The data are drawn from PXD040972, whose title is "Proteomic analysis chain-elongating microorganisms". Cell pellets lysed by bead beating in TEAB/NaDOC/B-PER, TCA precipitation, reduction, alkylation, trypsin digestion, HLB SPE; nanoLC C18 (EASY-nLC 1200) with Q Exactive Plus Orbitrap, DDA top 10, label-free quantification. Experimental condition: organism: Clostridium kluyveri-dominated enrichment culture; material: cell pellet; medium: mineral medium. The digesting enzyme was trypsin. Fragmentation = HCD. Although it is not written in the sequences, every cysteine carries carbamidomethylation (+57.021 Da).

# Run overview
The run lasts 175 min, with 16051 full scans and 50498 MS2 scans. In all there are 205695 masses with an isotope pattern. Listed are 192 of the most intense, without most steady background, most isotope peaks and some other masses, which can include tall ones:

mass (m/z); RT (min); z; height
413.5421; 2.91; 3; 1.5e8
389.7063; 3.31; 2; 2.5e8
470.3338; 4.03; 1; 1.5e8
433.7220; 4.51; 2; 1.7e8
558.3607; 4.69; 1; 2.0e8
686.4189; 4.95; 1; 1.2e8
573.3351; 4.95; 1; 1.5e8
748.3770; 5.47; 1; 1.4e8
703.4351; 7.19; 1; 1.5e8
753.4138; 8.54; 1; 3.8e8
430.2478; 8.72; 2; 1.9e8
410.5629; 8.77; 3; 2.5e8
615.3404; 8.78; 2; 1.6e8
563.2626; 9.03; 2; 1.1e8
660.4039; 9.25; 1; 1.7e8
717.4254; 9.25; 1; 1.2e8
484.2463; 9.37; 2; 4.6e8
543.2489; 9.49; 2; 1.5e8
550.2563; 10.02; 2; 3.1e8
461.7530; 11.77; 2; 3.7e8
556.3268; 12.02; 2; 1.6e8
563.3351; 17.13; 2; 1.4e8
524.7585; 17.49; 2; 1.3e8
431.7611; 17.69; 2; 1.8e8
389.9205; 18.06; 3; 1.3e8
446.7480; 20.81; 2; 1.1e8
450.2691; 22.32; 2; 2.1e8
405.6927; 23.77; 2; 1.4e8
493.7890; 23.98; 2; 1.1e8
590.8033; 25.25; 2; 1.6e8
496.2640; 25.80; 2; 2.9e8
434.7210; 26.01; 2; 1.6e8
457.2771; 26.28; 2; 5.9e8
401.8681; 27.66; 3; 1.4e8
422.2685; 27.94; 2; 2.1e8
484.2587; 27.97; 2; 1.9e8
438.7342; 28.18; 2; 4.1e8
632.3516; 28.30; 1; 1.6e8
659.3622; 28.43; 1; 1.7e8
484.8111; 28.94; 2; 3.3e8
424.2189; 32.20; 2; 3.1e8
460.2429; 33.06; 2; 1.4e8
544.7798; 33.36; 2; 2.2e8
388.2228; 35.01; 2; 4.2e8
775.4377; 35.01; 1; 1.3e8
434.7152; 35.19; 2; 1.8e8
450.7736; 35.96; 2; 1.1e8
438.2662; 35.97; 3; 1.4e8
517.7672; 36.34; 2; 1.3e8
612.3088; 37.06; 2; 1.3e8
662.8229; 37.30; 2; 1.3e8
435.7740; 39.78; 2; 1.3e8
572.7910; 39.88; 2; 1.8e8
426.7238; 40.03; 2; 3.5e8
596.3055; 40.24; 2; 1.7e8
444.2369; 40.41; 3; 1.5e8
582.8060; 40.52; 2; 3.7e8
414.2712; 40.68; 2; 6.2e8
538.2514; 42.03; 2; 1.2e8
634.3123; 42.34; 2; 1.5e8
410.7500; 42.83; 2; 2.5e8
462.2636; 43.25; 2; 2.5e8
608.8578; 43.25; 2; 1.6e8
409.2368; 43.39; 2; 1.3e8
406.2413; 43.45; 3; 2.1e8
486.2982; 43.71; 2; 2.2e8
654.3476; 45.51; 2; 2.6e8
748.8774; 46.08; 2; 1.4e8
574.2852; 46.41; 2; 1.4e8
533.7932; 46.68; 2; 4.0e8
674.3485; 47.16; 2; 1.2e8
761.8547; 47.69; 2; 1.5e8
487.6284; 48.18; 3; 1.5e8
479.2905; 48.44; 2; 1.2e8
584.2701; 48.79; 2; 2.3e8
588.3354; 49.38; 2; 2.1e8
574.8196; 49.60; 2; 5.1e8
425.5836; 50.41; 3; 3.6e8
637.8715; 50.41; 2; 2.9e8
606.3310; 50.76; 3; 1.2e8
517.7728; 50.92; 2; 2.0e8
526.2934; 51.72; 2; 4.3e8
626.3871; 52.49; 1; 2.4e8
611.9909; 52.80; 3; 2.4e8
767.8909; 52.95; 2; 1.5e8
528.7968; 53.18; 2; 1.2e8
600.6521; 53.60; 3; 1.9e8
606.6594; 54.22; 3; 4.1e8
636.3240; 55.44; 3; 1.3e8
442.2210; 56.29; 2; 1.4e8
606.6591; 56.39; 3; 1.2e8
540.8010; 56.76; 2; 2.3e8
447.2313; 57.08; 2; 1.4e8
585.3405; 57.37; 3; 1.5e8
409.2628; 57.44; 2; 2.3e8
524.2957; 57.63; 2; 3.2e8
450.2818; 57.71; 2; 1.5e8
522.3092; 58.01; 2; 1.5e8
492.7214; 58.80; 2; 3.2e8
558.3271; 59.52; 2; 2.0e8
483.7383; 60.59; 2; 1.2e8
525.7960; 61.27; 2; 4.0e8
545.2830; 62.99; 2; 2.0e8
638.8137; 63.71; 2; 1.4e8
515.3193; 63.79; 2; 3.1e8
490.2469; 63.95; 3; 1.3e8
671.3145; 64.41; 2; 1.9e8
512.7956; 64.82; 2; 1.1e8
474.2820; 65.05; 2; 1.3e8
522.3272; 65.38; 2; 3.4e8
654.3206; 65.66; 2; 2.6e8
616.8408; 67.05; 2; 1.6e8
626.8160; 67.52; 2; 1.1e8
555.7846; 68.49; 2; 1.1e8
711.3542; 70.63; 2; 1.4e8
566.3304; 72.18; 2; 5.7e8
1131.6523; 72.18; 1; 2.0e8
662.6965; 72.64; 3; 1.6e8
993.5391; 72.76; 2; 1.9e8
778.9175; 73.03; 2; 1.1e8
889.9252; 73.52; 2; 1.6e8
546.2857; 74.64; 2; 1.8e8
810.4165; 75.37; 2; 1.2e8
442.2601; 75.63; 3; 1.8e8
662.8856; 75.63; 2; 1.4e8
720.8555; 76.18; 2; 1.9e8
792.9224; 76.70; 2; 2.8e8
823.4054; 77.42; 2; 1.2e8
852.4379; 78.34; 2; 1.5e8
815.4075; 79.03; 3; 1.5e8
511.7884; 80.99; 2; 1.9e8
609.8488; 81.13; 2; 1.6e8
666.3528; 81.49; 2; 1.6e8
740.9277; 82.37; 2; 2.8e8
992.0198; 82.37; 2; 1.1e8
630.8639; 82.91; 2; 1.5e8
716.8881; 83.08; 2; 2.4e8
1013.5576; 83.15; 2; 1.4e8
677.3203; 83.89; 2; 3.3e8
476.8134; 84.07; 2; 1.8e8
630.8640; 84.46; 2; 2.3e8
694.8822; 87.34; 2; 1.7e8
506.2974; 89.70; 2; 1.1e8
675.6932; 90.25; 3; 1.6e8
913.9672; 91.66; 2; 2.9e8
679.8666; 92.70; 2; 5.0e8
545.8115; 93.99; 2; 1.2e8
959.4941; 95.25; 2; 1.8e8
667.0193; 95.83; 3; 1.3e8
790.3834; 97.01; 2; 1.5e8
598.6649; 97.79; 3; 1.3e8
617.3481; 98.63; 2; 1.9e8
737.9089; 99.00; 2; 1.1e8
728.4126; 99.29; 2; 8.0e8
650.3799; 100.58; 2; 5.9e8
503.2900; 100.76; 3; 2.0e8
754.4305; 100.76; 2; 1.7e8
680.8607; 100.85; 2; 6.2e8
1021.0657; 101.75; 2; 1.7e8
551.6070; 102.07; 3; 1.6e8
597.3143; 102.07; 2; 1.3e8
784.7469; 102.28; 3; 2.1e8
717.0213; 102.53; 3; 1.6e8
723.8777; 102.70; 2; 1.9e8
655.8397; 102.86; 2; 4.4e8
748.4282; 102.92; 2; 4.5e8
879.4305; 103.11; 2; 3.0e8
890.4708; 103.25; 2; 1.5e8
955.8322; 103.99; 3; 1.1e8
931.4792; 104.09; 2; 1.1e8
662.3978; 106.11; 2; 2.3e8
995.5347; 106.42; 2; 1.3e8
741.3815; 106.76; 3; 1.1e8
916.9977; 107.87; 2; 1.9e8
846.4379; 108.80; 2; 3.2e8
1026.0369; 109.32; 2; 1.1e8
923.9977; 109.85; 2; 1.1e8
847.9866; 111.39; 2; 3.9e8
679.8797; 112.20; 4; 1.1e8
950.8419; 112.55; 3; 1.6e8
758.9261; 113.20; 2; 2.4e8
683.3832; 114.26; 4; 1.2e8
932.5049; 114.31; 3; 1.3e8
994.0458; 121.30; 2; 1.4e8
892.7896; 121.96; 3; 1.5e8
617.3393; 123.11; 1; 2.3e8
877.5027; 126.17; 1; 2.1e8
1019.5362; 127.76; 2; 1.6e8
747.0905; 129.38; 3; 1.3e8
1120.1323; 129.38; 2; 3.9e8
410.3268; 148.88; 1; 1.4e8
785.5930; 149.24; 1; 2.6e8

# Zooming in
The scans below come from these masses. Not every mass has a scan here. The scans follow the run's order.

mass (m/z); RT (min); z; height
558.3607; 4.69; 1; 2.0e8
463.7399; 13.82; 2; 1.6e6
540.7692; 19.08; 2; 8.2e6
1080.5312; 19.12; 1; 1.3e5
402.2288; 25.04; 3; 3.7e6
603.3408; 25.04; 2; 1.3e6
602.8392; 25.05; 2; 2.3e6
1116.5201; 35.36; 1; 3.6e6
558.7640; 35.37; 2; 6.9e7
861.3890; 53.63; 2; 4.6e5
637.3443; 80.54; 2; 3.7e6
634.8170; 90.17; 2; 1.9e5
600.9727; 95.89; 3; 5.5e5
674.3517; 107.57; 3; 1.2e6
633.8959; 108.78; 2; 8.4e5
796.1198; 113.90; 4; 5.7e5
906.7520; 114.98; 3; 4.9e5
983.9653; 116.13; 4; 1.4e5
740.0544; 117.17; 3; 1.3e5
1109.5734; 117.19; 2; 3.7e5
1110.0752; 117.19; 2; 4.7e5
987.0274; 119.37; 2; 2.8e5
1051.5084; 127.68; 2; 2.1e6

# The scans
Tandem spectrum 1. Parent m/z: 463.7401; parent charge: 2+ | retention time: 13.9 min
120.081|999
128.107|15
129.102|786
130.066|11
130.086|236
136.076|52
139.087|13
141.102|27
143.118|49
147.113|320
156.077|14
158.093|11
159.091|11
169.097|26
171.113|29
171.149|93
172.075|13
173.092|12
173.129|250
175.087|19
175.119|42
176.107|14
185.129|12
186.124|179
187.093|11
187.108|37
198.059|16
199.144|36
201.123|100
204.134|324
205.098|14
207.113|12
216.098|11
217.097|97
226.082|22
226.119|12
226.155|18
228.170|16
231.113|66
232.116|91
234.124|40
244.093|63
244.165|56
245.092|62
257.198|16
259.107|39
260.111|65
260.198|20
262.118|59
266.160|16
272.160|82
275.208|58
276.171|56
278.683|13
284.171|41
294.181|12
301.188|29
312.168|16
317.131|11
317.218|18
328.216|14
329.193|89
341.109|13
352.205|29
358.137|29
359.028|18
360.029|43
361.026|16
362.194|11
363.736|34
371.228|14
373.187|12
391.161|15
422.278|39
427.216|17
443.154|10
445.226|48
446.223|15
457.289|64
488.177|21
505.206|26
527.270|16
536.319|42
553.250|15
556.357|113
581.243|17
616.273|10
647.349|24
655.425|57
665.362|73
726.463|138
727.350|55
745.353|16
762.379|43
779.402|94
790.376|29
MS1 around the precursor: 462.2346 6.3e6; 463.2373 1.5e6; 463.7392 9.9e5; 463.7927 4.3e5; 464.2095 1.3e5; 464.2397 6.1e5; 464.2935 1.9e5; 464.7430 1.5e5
Proposed sequence: FNENFKK (prob. 0.99)
Assigned peaks: 120.081 (immonium F) | 129.102 (y1-H2O) | 130.086 (y1-NH3) | 147.113 (y1) | 234.124 (a2) | 245.092 (b2-NH3) | 257.198 (y2-H2O) | 262.118 (b2) | 275.208 (y2) | 358.137 (int(NEN)) | 391.161 (b3) | 422.278 (y3) | 488.177 (b4-NH3) | 505.206 (b4) | 536.319 (y4) | 647.349 (y5-H2O) | 665.362 (y5) | 762.379 (y6-NH3) | 779.402 (y6)

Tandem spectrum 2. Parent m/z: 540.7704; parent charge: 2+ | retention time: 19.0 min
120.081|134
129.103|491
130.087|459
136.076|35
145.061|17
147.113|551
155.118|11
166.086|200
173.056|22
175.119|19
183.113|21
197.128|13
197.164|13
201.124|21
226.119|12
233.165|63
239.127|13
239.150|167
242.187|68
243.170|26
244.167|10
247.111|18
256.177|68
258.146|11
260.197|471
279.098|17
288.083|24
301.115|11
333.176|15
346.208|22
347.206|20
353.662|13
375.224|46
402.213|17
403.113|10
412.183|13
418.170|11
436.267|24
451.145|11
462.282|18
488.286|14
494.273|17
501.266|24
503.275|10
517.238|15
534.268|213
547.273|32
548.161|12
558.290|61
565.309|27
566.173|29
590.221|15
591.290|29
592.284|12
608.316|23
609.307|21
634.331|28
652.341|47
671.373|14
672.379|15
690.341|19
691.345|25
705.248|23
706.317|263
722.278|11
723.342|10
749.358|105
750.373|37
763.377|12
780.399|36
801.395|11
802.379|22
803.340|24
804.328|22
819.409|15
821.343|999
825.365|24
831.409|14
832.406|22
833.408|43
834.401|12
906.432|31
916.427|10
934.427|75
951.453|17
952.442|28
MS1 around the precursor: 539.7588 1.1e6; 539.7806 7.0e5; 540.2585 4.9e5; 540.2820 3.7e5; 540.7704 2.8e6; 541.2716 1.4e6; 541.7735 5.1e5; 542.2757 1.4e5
Proposed sequence: VRYDGDDLK (prob. 0.99)
Assigned peaks: 129.103 (y1-H2O) | 130.087 (y1-NH3) | 136.076 (immonium Y) | 145.061 (int(DG-CO)) | 147.113 (y1) | 173.056 (int(DG)) | 239.150 (b2-NH3) | 242.187 (y2-H2O) | 243.170 (y2-NH3) | 256.177 (b2) | 260.197 (y2) | 279.098 (int(YD)) | 288.083 (int(DGD)) | 353.662 (b6^2+) | 375.224 (y3) | 402.213 (b3-NH3) | 403.113 (int(DGDD)) | 451.145 (int(YDGD)) | 517.238 (b4-NH3) | 534.268 (b4) | 547.273 (y5) | 591.290 (b5) | 706.317 (b6) | 803.340 (b7-H2O) | 821.343 (b7) | 825.365 (y7) | 906.432 (a8) | 934.427 (b8)

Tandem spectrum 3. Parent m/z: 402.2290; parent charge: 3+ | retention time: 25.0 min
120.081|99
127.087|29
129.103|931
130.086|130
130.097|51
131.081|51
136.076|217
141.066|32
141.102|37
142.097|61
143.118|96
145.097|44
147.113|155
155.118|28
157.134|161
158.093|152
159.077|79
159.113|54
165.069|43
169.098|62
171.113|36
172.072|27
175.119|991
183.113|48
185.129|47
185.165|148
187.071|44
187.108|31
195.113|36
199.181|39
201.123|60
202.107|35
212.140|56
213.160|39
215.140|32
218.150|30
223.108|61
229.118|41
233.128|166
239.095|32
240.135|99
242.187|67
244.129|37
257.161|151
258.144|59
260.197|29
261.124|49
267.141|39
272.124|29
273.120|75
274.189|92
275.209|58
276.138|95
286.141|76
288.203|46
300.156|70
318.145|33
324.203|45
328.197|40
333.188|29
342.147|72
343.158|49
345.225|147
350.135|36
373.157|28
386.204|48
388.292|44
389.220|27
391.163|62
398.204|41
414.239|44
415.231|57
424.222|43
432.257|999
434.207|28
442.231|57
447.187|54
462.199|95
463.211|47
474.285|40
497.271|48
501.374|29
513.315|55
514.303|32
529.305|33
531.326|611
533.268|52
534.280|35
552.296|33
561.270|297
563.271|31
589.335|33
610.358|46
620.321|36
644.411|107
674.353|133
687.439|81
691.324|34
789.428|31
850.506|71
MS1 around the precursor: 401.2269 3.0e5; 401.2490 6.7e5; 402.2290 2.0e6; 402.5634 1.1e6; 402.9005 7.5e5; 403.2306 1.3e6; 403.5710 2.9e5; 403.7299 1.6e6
Proposed sequence: M(ox)KDAVIVSAVR (prob. 0.99)
Assigned peaks: 131.081 (int(SA-CO)) | 141.066 (int(SA-H2O)) | 143.118 (int(AV-CO)) | 158.093 (y1-NH3) | 159.077 (int(SA)) | 159.113 (int(VS-CO)) | 169.098 (int(VS-H2O)) | 171.113 (int(AV)) | 175.119 (y1) | 185.165 (int(VI-CO)) | 187.071 (int(DA)) | 187.108 (int(VS)) | 212.140 (b2-CH4SO) | 213.160 (int(VI)) | 240.135 (int(VSA-H2O)) | 244.129 (int(KD)) | 257.161 (y2-NH3) | 258.144 (int(VSA)) | 274.189 (y2) | 276.138 (b2) | 286.141 (int(DAV)) | 328.197 (y3-NH3) | 345.225 (y3) | 373.157 (b3-H2O) | 391.163 (b3) | 398.204 (b4-CH4SO) | 415.231 (y4-NH3) | 432.257 (y4) | 434.207 (a4) | 462.199 (b4) | 497.271 (b5-CH4SO) | 513.315 (y5-H2O) | 514.303 (y5-NH3) | 531.326 (y5) | 561.270 (b5) | 610.358 (b6-CH4SO) | 644.411 (y6) | 674.353 (b6)

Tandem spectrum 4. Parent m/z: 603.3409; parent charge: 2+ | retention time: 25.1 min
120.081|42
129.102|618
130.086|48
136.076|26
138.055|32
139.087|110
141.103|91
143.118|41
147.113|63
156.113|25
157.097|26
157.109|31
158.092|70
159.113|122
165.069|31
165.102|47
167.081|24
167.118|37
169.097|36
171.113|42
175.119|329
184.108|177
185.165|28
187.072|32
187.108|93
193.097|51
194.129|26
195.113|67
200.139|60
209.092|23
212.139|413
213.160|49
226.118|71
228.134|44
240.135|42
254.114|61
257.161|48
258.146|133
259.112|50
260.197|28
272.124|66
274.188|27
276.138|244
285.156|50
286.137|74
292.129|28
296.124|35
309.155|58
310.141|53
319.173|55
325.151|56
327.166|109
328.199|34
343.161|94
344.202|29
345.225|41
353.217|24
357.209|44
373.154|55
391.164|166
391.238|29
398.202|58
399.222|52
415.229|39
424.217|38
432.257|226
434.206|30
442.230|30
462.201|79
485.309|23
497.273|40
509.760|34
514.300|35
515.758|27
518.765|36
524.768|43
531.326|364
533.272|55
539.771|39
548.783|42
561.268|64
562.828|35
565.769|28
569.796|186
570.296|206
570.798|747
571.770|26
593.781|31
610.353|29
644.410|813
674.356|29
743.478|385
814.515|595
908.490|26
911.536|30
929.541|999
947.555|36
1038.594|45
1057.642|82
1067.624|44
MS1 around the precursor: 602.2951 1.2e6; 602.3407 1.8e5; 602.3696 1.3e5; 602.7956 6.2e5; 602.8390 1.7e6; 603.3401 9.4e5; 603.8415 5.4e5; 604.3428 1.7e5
Proposed sequence: M(ox)KDAVIVSAVR picked at isotope +1 (prob. 0.99)
Assigned peaks: 143.118 (int(AV-CO)) | 157.109 (y1-H2O) | 158.092 (y1-NH3) | 159.113 (int(VS-CO)) | 169.097 (int(VS-H2O)) | 171.113 (int(AV)) | 175.119 (y1) | 185.165 (int(VI-CO)) | 187.072 (int(DA)) | 187.108 (int(VS)) | 212.139 (b2-CH4SO) | 213.160 (int(VI)) | 240.135 (int(VSA-H2O)) | 257.161 (y2-NH3) | 258.146 (int(VSA)) | 259.112 (b2-NH3) | 274.188 (y2) | 276.138 (b2) | 327.166 (b3-CH4SO) | 328.199 (y3-NH3) | 345.225 (y3) | 373.154 (b3-H2O) | 391.164 (b3) | 398.202 (b4-CH4SO) | 399.222 (int(DAVI)) | 415.229 (y4-NH3) | 432.257 (y4) | 434.206 (a4) | 462.201 (b4) | 497.273 (b5-CH4SO) | 514.300 (y5-NH3) | 531.326 (y5) | 533.272 (a5) | 561.268 (b5) | 610.353 (b6-CH4SO) | 644.410 (y6) | 674.356 (b6) | 743.478 (y7) | 814.515 (y8) | 911.536 (y9-H2O) | 929.541 (y9) | 1057.642 (y10)

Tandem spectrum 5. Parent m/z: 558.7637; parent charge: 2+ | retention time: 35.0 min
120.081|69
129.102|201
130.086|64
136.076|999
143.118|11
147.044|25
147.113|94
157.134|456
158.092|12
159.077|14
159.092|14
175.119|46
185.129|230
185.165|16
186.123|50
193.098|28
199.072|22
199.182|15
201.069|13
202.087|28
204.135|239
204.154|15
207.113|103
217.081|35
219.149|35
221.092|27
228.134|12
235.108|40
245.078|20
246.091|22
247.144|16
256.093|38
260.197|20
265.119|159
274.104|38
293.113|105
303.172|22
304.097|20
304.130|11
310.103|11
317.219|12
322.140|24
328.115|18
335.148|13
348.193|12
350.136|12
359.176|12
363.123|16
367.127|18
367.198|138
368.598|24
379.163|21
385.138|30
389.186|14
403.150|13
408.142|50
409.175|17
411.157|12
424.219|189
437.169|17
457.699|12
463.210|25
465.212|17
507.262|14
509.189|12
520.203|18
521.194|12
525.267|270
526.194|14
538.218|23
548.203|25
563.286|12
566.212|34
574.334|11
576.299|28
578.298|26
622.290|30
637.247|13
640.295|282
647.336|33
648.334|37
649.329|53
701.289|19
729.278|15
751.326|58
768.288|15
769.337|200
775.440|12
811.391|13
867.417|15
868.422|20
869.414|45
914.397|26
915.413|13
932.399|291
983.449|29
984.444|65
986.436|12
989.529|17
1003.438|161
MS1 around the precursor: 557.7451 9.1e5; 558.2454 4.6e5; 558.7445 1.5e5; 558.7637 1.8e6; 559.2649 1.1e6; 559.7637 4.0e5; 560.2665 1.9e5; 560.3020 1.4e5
Proposed sequence: LAYEDTGYGK (prob. 0.99)
Assigned peaks: 129.102 (y1-H2O) | 130.086 (y1-NH3) | 136.076 (immonium Y) | 147.113 (y1) | 157.134 (a2) | 159.077 (int(TG)) | 185.129 (b2) | 186.123 (y2-H2O) | 193.098 (int(GY-CO)) | 199.072 (int(DT-H2O)) | 204.135 (y2) | 207.113 (int(AY-CO)) | 217.081 (int(DT)) | 221.092 (int(GY)) | 235.108 (int(AY)) | 245.078 (int(ED)) | 256.093 (int(DTG-H2O)) | 265.119 (int(YE-CO)) | 274.104 (int(DTG)) | 293.113 (int(YE)) | 304.130 (int(TGY-H2O)) | 322.140 (int(TGY)) | 348.193 (b3) | 367.198 (y3) | 379.163 (int(TGYG)) | 403.150 (int(EDTG)) | 408.142 (int(YED)) | 424.219 (y4) | 437.169 (int(DTGY)) | 457.699 (y8-H2O^2+) | 507.262 (y5-H2O) | 509.189 (int(YEDT)) | 525.267 (y5) | 622.290 (y6-H2O) | 640.295 (y6) | 751.326 (y7-H2O) | 769.337 (y7) | 914.397 (y8-H2O) | 932.399 (y8) | 1003.438 (y9)

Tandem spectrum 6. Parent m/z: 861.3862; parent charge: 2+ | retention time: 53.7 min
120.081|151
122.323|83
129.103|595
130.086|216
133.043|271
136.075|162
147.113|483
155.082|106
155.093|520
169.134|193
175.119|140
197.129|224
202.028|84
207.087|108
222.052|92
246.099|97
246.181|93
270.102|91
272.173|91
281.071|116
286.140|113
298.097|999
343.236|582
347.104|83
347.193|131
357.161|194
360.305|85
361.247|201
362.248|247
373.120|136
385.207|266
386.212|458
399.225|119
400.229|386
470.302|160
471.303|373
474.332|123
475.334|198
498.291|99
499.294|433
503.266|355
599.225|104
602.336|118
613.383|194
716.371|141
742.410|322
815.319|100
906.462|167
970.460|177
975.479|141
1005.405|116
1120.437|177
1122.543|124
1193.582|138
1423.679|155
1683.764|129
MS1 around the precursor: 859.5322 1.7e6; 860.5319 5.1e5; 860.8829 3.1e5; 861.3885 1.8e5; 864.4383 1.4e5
Proposed sequence: HCTEAFCVNVCPVK picked at isotope +1 (prob. 0.99)
Assigned peaks: 120.081 (immonium F) | 129.103 (y1-H2O) | 130.086 (y1-NH3) | 133.043 (immonium C(cam)) | 147.113 (y1) | 246.181 (y2) | 270.102 (a2) | 298.097 (b2) | 343.236 (y3) | 357.161 (int(VCP)) | 503.266 (y4) | 599.225 (b5) | 602.336 (y5) | 716.371 (y6) | 975.479 (y8) | 1005.405 (b8) | 1122.543 (y9) | 1193.582 (y10) | 1423.679 (y12)

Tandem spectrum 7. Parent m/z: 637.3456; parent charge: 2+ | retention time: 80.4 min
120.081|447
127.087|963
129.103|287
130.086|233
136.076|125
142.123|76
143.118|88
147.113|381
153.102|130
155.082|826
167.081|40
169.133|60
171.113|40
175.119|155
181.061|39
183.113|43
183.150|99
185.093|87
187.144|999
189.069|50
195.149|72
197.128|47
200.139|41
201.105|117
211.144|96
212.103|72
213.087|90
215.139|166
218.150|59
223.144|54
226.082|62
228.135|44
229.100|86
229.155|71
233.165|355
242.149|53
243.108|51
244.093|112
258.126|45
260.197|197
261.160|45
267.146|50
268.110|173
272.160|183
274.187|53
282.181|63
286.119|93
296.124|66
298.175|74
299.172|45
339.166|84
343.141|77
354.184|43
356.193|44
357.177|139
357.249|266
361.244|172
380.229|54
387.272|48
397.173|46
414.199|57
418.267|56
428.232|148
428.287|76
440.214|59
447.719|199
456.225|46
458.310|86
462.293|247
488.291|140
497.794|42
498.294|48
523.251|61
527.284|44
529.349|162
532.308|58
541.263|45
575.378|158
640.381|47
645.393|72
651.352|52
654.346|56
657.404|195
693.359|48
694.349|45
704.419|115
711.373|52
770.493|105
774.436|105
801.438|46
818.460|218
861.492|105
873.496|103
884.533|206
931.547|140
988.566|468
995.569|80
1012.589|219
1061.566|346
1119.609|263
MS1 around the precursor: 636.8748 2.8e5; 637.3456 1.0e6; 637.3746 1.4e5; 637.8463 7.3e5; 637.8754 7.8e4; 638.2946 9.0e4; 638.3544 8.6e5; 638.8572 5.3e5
Proposed sequence: GPMGLNELTTIK (prob. 0.99)
Assigned peaks: 127.087 (a2) | 129.103 (y1-H2O) | 130.086 (y1-NH3) | 147.113 (y1) | 155.082 (b2) | 258.126 (a3) | 260.197 (y2) | 268.110 (b3-H2O) | 286.119 (b3) | 339.166 (int(LNE-H2O)) | 343.141 (b4) | 357.177 (int(LNE)) | 361.244 (y3) | 414.199 (int(GLNE)) | 428.232 (a5) | 456.225 (b5) | 462.293 (y4) | 575.378 (y5) | 704.419 (y6) | 801.438 (y7-NH3) | 818.460 (y7) | 931.547 (y8) | 988.566 (y9) | 1119.609 (y10)

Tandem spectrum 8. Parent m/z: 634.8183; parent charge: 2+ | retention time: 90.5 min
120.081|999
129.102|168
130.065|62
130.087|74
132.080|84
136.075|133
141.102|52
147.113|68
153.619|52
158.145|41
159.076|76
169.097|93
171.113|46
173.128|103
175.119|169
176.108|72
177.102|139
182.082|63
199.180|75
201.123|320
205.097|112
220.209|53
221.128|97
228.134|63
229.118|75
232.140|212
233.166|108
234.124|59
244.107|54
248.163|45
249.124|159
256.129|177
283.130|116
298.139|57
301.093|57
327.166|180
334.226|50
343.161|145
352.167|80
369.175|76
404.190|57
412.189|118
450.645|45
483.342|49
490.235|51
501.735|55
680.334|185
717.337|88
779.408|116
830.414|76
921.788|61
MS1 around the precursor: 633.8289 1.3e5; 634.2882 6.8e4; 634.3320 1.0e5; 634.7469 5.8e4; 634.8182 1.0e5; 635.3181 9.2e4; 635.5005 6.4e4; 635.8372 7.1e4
Proposed sequence: DINFVYIGDGR (prob. 0.99)
Assigned peaks: 120.081 (immonium F) | 136.075 (immonium Y) | 171.113 (int(IG)) | 175.119 (y1) | 201.123 (a2) | 228.134 (int(IN)) | 229.118 (b2) | 232.140 (y2) | 343.161 (b3) | 404.190 (y4) | 490.235 (b4) | 680.334 (y6) | 779.408 (y7)

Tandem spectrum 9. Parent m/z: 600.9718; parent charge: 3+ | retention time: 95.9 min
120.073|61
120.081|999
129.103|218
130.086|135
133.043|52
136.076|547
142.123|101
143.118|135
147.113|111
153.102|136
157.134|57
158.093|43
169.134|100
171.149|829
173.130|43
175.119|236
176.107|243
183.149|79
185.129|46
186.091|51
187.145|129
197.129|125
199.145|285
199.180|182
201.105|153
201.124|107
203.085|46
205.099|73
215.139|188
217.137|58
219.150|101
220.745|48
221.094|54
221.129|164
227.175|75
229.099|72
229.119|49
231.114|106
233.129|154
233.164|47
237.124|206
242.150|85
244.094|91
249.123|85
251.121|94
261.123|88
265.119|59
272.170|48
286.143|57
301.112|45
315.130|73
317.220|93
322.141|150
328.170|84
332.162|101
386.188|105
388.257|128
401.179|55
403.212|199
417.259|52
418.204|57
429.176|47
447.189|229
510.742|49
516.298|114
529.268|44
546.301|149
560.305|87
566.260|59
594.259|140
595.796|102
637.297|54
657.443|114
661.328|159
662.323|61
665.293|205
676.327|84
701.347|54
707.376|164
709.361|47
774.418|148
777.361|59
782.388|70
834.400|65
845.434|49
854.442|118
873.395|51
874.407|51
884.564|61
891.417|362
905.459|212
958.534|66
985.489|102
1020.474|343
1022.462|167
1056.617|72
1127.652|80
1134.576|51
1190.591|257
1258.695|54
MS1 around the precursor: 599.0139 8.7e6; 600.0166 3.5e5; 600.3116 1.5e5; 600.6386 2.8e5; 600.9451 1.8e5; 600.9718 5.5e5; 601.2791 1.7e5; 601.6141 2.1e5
Proposed sequence: VVFTYGIDMLDENRK picked at isotope +1 (prob. 0.99)
Assigned peaks: 120.081 (immonium F) | 129.103 (y1-H2O) | 130.086 (y1-NH3) | 136.076 (immonium Y) | 147.113 (y1) | 171.149 (a2) | 199.145 (b2) | 286.143 (int(GID)) | 322.141 (int(TYG)) | 417.259 (y3) | 510.742 (y8^2+) | 529.268 (y4-NH3) | 546.301 (y4) | 595.796 (y10^2+) | 661.328 (y5) | 774.418 (y6) | 905.459 (y7) | 1020.474 (y8) | 1190.591 (y10)

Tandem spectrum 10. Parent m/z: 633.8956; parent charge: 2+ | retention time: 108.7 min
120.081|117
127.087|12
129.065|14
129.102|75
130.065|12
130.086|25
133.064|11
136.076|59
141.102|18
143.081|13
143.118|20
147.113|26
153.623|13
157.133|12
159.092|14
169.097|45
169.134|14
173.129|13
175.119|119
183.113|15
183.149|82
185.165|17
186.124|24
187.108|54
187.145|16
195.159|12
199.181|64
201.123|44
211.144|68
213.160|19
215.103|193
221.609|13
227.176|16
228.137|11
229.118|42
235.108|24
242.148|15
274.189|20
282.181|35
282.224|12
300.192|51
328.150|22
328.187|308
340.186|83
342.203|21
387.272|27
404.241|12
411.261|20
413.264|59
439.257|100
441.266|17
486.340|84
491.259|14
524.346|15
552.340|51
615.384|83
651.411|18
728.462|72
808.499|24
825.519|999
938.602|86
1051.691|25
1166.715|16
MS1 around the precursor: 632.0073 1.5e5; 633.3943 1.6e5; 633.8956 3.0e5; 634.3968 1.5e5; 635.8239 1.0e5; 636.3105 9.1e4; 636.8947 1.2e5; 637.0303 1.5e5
Proposed sequence: VDIIPLEVIVR picked at isotope +1 (prob. 0.99)
Assigned peaks: 175.119 (y1) | 183.149 (int(IP-CO)) | 185.165 (int(VI-CO)) | 187.108 (a2) | 199.181 (int(II-CO)) | 201.123 (int(DI-CO)) | 211.144 (int(IP)) | 213.160 (int(VI)) | 215.103 (b2) | 227.176 (int(II)) | 229.118 (int(DI)) | 274.189 (y2) | 300.192 (a3) | 328.187 (b3) | 340.186 (int(PLE)) | 342.203 (int(DII)) | 387.272 (y3) | 413.264 (y7^2+) | 439.257 (int(DIIP)) | 441.266 (b4) | 486.340 (y4) | 552.340 (int(PLEVI)) | 615.384 (y5) | 651.411 (b6) | 728.462 (y6) | 808.499 (y7-NH3) | 825.519 (y7) | 938.602 (y8) | 1051.691 (y9) | 1166.715 (y10)

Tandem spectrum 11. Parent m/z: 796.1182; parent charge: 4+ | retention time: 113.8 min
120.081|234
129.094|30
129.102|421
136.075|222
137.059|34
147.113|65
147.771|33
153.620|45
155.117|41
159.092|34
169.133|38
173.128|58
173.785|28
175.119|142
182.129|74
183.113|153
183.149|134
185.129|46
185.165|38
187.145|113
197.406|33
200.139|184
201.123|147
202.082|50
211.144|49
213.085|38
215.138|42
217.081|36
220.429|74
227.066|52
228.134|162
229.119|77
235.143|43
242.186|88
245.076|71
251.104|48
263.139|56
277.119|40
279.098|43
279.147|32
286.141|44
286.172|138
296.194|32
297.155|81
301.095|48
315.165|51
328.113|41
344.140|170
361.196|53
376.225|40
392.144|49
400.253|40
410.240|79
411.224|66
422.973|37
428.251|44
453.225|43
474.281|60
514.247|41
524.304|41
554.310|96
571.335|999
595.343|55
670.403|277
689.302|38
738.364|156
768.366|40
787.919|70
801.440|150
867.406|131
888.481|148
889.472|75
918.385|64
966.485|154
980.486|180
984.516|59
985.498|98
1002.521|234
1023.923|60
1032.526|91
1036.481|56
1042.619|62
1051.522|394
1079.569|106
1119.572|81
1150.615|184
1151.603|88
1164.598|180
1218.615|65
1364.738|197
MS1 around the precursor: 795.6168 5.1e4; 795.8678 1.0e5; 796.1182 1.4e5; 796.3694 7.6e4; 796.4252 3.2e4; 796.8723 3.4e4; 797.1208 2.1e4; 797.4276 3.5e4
Proposed sequence: LKEGSDKDYEDYFEDETLNSMVPIWR picked at isotope +2 (prob. 0.90)
Assigned peaks: 120.081 (immonium F) | 136.075 (immonium Y) | 159.092 (immonium W) | 175.119 (y1) | 242.186 (b2) | 286.172 (y4^2+) | 297.155 (int(KEG-H2O)) | 315.165 (int(KEG)) | 361.196 (y2) | 392.144 (int(FED)) | 400.253 (a4) | 410.240 (b4-H2O) | 411.224 (b4-NH3) | 428.251 (b4) | 474.281 (y3) | 554.310 (y4-NH3) | 571.335 (y4) | 670.403 (y5) | 801.440 (y6) | 888.481 (y7) | 984.516 (y8-H2O) | 985.498 (y8-NH3) | 1002.521 (y8) | 1023.923 (b17-H2O^2+) | 1036.481 (b9)

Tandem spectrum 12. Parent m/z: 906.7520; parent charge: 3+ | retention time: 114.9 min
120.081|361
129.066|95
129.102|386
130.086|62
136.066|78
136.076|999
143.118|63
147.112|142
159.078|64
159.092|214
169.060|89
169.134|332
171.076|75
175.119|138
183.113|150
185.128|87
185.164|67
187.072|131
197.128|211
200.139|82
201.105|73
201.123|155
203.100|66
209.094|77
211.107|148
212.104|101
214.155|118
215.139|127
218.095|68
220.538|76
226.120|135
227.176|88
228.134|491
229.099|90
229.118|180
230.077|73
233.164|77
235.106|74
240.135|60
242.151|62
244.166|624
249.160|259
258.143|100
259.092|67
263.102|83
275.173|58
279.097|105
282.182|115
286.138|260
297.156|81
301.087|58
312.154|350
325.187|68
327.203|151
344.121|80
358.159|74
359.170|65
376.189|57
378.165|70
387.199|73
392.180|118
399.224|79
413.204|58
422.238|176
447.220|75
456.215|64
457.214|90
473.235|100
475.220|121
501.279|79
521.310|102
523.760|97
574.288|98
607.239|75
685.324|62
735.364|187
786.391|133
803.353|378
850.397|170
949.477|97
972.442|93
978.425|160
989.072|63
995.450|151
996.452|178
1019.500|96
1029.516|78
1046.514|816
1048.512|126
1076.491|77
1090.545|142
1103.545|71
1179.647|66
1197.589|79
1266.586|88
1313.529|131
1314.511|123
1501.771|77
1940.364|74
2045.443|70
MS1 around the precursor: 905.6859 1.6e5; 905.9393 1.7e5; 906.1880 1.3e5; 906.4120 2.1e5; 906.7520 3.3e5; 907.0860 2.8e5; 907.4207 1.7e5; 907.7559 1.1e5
Proposed sequence: LYDFINDNPMVEGYPVDYVNDPK picked at isotope +1 (prob. 0.90)
Assigned peaks: 120.081 (immonium F) | 129.102 (y1-H2O) | 130.086 (y1-NH3) | 136.076 (immonium Y) | 147.112 (y1) | 244.166 (y2) | 249.160 (a2) | 286.138 (int(VEG)) | 312.154 (int(PVD)) | 344.121 (int(NDN)) | 376.189 (int(DFI)) | 378.165 (int(VDY)) | 392.180 (b3) | 456.215 (y4-NH3) | 457.214 (int(PMVE)) | 473.235 (y4) | 475.220 (int(YPVD)) | 523.760 (y9^2+) | 574.288 (int(PVDYV)) | 735.364 (y6) | 850.397 (y7) | 949.477 (y8) | 978.425 (b8-NH3) | 995.450 (b8) | 996.452 (b8 isotope) | 1046.514 (y9) | 1266.586 (y11)

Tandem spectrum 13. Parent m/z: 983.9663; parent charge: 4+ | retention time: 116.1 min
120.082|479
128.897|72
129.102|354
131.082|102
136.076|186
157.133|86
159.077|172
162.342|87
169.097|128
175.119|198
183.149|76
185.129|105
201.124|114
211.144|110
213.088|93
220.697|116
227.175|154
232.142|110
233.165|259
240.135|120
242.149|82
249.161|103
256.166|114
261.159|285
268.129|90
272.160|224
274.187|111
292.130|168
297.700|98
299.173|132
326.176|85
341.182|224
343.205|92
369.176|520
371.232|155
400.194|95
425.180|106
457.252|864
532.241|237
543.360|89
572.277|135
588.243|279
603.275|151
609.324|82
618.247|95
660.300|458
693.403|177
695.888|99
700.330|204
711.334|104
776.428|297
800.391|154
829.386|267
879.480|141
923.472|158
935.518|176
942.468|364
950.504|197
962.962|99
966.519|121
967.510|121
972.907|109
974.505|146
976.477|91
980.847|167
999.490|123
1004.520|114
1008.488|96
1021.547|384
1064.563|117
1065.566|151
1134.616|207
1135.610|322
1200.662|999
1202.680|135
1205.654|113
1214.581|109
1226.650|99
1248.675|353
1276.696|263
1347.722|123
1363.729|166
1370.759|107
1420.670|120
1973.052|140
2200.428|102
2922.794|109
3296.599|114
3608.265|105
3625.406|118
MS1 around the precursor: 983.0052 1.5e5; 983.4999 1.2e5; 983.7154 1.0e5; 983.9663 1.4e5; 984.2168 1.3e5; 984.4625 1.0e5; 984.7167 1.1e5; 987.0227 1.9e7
Proposed sequence: LFTSESVTEGHPDKM(ox)CDQISDAILDAILEQDPQGR picked at isotope +1 (prob. 0.60); none of these (prob. 0.40)
Assigned peaks: 120.082 (immonium F) | 175.119 (y1) | 232.142 (y2) | 233.165 (a2) | 261.159 (b2) | 341.182 (int(PDK)) | 425.180 (int(TEGH)) | 457.252 (y4) | 572.277 (y5) | 700.330 (y6) | 829.386 (y7) | 942.468 (y8) | 976.477 (b9-H2O)

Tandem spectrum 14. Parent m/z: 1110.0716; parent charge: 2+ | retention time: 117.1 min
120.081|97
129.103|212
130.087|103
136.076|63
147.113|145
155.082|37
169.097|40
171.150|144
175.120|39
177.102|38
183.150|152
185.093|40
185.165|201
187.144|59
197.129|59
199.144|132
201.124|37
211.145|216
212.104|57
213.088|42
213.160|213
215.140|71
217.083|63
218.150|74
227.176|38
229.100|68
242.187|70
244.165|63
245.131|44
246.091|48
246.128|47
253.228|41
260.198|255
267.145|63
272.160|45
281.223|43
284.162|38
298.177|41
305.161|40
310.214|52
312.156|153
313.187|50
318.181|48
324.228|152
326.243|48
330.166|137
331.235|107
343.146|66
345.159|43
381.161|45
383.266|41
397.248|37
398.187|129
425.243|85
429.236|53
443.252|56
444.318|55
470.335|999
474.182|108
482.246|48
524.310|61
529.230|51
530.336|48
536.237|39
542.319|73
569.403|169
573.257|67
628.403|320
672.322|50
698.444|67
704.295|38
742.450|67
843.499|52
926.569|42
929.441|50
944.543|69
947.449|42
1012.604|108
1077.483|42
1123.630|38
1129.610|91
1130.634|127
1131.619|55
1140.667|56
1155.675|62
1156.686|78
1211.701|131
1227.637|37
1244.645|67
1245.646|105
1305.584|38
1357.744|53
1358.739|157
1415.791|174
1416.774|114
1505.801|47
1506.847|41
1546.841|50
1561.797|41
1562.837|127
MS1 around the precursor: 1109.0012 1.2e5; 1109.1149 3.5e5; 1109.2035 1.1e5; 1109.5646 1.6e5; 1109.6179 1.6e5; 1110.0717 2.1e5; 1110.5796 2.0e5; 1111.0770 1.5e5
Proposed sequence: VVMGGPMMGFAQSNLEVPILK picked at isotope +1 (prob. 0.99)
Assigned peaks: 120.081 (immonium F) | 129.103 (y1-H2O) | 130.087 (y1-NH3) | 147.113 (y1) | 171.150 (a2) | 199.144 (b2) | 212.104 (int(GGP)) | 242.187 (y2-H2O) | 246.091 (int(MGG)) | 260.198 (y2) | 310.214 (int(VPI)) | 324.228 (int(PIL)) | 343.146 (int(MGGP)) | 345.159 (int(VMGG)) | 470.335 (y4) | 569.403 (y5) | 672.322 (b7) | 698.444 (y6) | 1012.604 (y9) | 1123.630 (y10-NH3) | 1140.667 (y10) | 1211.701 (y11) | 1415.791 (y13) | 1546.841 (y14)

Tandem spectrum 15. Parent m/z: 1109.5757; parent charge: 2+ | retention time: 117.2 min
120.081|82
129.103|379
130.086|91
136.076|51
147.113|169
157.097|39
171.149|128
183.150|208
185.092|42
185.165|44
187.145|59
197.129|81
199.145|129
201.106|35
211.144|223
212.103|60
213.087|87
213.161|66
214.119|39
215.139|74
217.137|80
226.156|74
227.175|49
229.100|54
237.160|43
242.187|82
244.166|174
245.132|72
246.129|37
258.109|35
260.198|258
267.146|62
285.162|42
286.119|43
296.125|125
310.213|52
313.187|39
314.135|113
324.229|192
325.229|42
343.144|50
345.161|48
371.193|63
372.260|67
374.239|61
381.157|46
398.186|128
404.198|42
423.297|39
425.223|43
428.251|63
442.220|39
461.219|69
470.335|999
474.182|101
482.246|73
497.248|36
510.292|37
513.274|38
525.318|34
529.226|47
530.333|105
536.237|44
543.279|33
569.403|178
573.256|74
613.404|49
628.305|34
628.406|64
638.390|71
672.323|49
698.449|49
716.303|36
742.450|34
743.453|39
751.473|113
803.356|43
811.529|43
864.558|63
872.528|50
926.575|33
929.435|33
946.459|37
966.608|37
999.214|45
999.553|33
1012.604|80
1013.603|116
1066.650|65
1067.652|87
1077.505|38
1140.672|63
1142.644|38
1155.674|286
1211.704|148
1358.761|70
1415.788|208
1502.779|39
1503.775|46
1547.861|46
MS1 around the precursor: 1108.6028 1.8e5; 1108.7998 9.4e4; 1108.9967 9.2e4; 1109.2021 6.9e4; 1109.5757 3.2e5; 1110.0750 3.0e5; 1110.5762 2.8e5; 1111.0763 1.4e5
Proposed sequence: VVMGGPMMGFAQSNLEVPILK (prob. 0.99)
Assigned peaks: 120.081 (immonium F) | 129.103 (y1-H2O) | 130.086 (y1-NH3) | 147.113 (y1) | 171.149 (a2) | 199.145 (b2) | 212.103 (int(GGP)) | 242.187 (y2-H2O) | 260.198 (y2) | 310.213 (int(VPI)) | 324.229 (int(PIL)) | 343.144 (int(MGGP)) | 345.161 (int(VMGG)) | 423.297 (int(VPIL)) | 470.335 (y4) | 569.403 (y5) | 672.323 (b7) | 698.449 (y6) | 803.356 (b8) | 811.529 (y7) | 1012.604 (y9) | 1140.672 (y10) | 1211.704 (y11) | 1358.761 (y12) | 1415.788 (y13)

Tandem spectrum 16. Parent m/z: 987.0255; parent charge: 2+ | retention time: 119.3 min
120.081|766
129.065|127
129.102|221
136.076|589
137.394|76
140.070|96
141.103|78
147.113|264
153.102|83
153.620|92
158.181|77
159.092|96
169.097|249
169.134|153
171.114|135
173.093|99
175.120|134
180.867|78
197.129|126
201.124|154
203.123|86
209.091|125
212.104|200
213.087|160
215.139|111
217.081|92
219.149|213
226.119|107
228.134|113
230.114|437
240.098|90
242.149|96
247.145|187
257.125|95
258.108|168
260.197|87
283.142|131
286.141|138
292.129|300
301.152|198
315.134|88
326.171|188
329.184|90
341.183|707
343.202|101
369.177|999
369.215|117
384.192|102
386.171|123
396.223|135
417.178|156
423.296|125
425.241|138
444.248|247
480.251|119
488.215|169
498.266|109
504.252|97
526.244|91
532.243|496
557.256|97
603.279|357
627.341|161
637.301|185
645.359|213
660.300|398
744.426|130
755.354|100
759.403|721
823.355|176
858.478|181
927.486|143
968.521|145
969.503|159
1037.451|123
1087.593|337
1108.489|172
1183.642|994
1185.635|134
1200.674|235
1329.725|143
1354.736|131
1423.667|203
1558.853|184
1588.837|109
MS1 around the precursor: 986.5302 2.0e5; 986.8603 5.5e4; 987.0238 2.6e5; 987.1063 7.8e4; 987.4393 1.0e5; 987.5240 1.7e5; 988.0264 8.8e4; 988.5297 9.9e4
Proposed sequence: QTAITQEITEIVGGAEALK picked at isotope +1 (prob. 0.55); QTAITQ(deam)EITEIVGGAEALK (prob. 0.35)
A deamidated peptide is hard to tell from a heavier isotope of the unmodified one.
Assigned peaks for the leading candidate: 129.102 (y1-H2O) | 147.113 (y1) | 212.104 (b2-H2O) | 213.087 (b2-NH3) | 230.114 (b2) | 240.098 (int(GAE-H2O)) | 258.108 (int(GAE)) | 260.197 (y2) | 283.142 (b3-H2O) | 301.152 (b3) | 396.223 (b4-H2O) | 627.341 (y7-H2O) | 645.359 (y7) | 744.426 (y8) | 755.354 (b7-NH3) | 968.521 (b9-H2O) | 969.503 (b9-NH3) | 1087.593 (y11) | 1183.642 (y12-NH3) | 1200.674 (y12) | 1329.725 (y13) | 1558.853 (y15)

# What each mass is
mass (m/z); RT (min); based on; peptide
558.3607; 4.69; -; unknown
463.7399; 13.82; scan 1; FNENFKK
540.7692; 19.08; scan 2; VRYDGDDLK
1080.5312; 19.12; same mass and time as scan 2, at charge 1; VRYDGDDLK
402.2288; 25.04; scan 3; M(ox)KDAVIVSAVR
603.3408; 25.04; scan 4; M(ox)KDAVIVSAVR picked at isotope +1
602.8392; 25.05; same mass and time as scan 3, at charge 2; M(ox)KDAVIVSAVR
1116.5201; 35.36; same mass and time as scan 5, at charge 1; LAYEDTGYGK
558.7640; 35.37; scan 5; LAYEDTGYGK
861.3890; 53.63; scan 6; HCTEAFCVNVCPVK picked at isotope +1
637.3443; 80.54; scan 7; GPMGLNELTTIK
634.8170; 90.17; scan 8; DINFVYIGDGR
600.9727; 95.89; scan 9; VVFTYGIDMLDENRK picked at isotope +1
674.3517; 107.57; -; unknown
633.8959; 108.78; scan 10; VDIIPLEVIVR picked at isotope +1
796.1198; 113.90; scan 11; LKEGSDKDYEDYFEDETLNSMVPIWR picked at isotope +2
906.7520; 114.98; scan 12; LYDFINDNPMVEGYPVDYVNDPK picked at isotope +1
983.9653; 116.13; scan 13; LFTSESVTEGHPDKM(ox)CDQISDAILDAILEQDPQGR picked at isotope +1 (uncertain)
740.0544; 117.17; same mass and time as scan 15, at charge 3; VVMGGPMMGFAQSNLEVPILK
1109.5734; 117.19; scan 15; VVMGGPMMGFAQSNLEVPILK
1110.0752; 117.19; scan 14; VVMGGPMMGFAQSNLEVPILK picked at isotope +1
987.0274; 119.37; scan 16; QTAITQEITEIVGGAEALK picked at isotope +1 (uncertain)
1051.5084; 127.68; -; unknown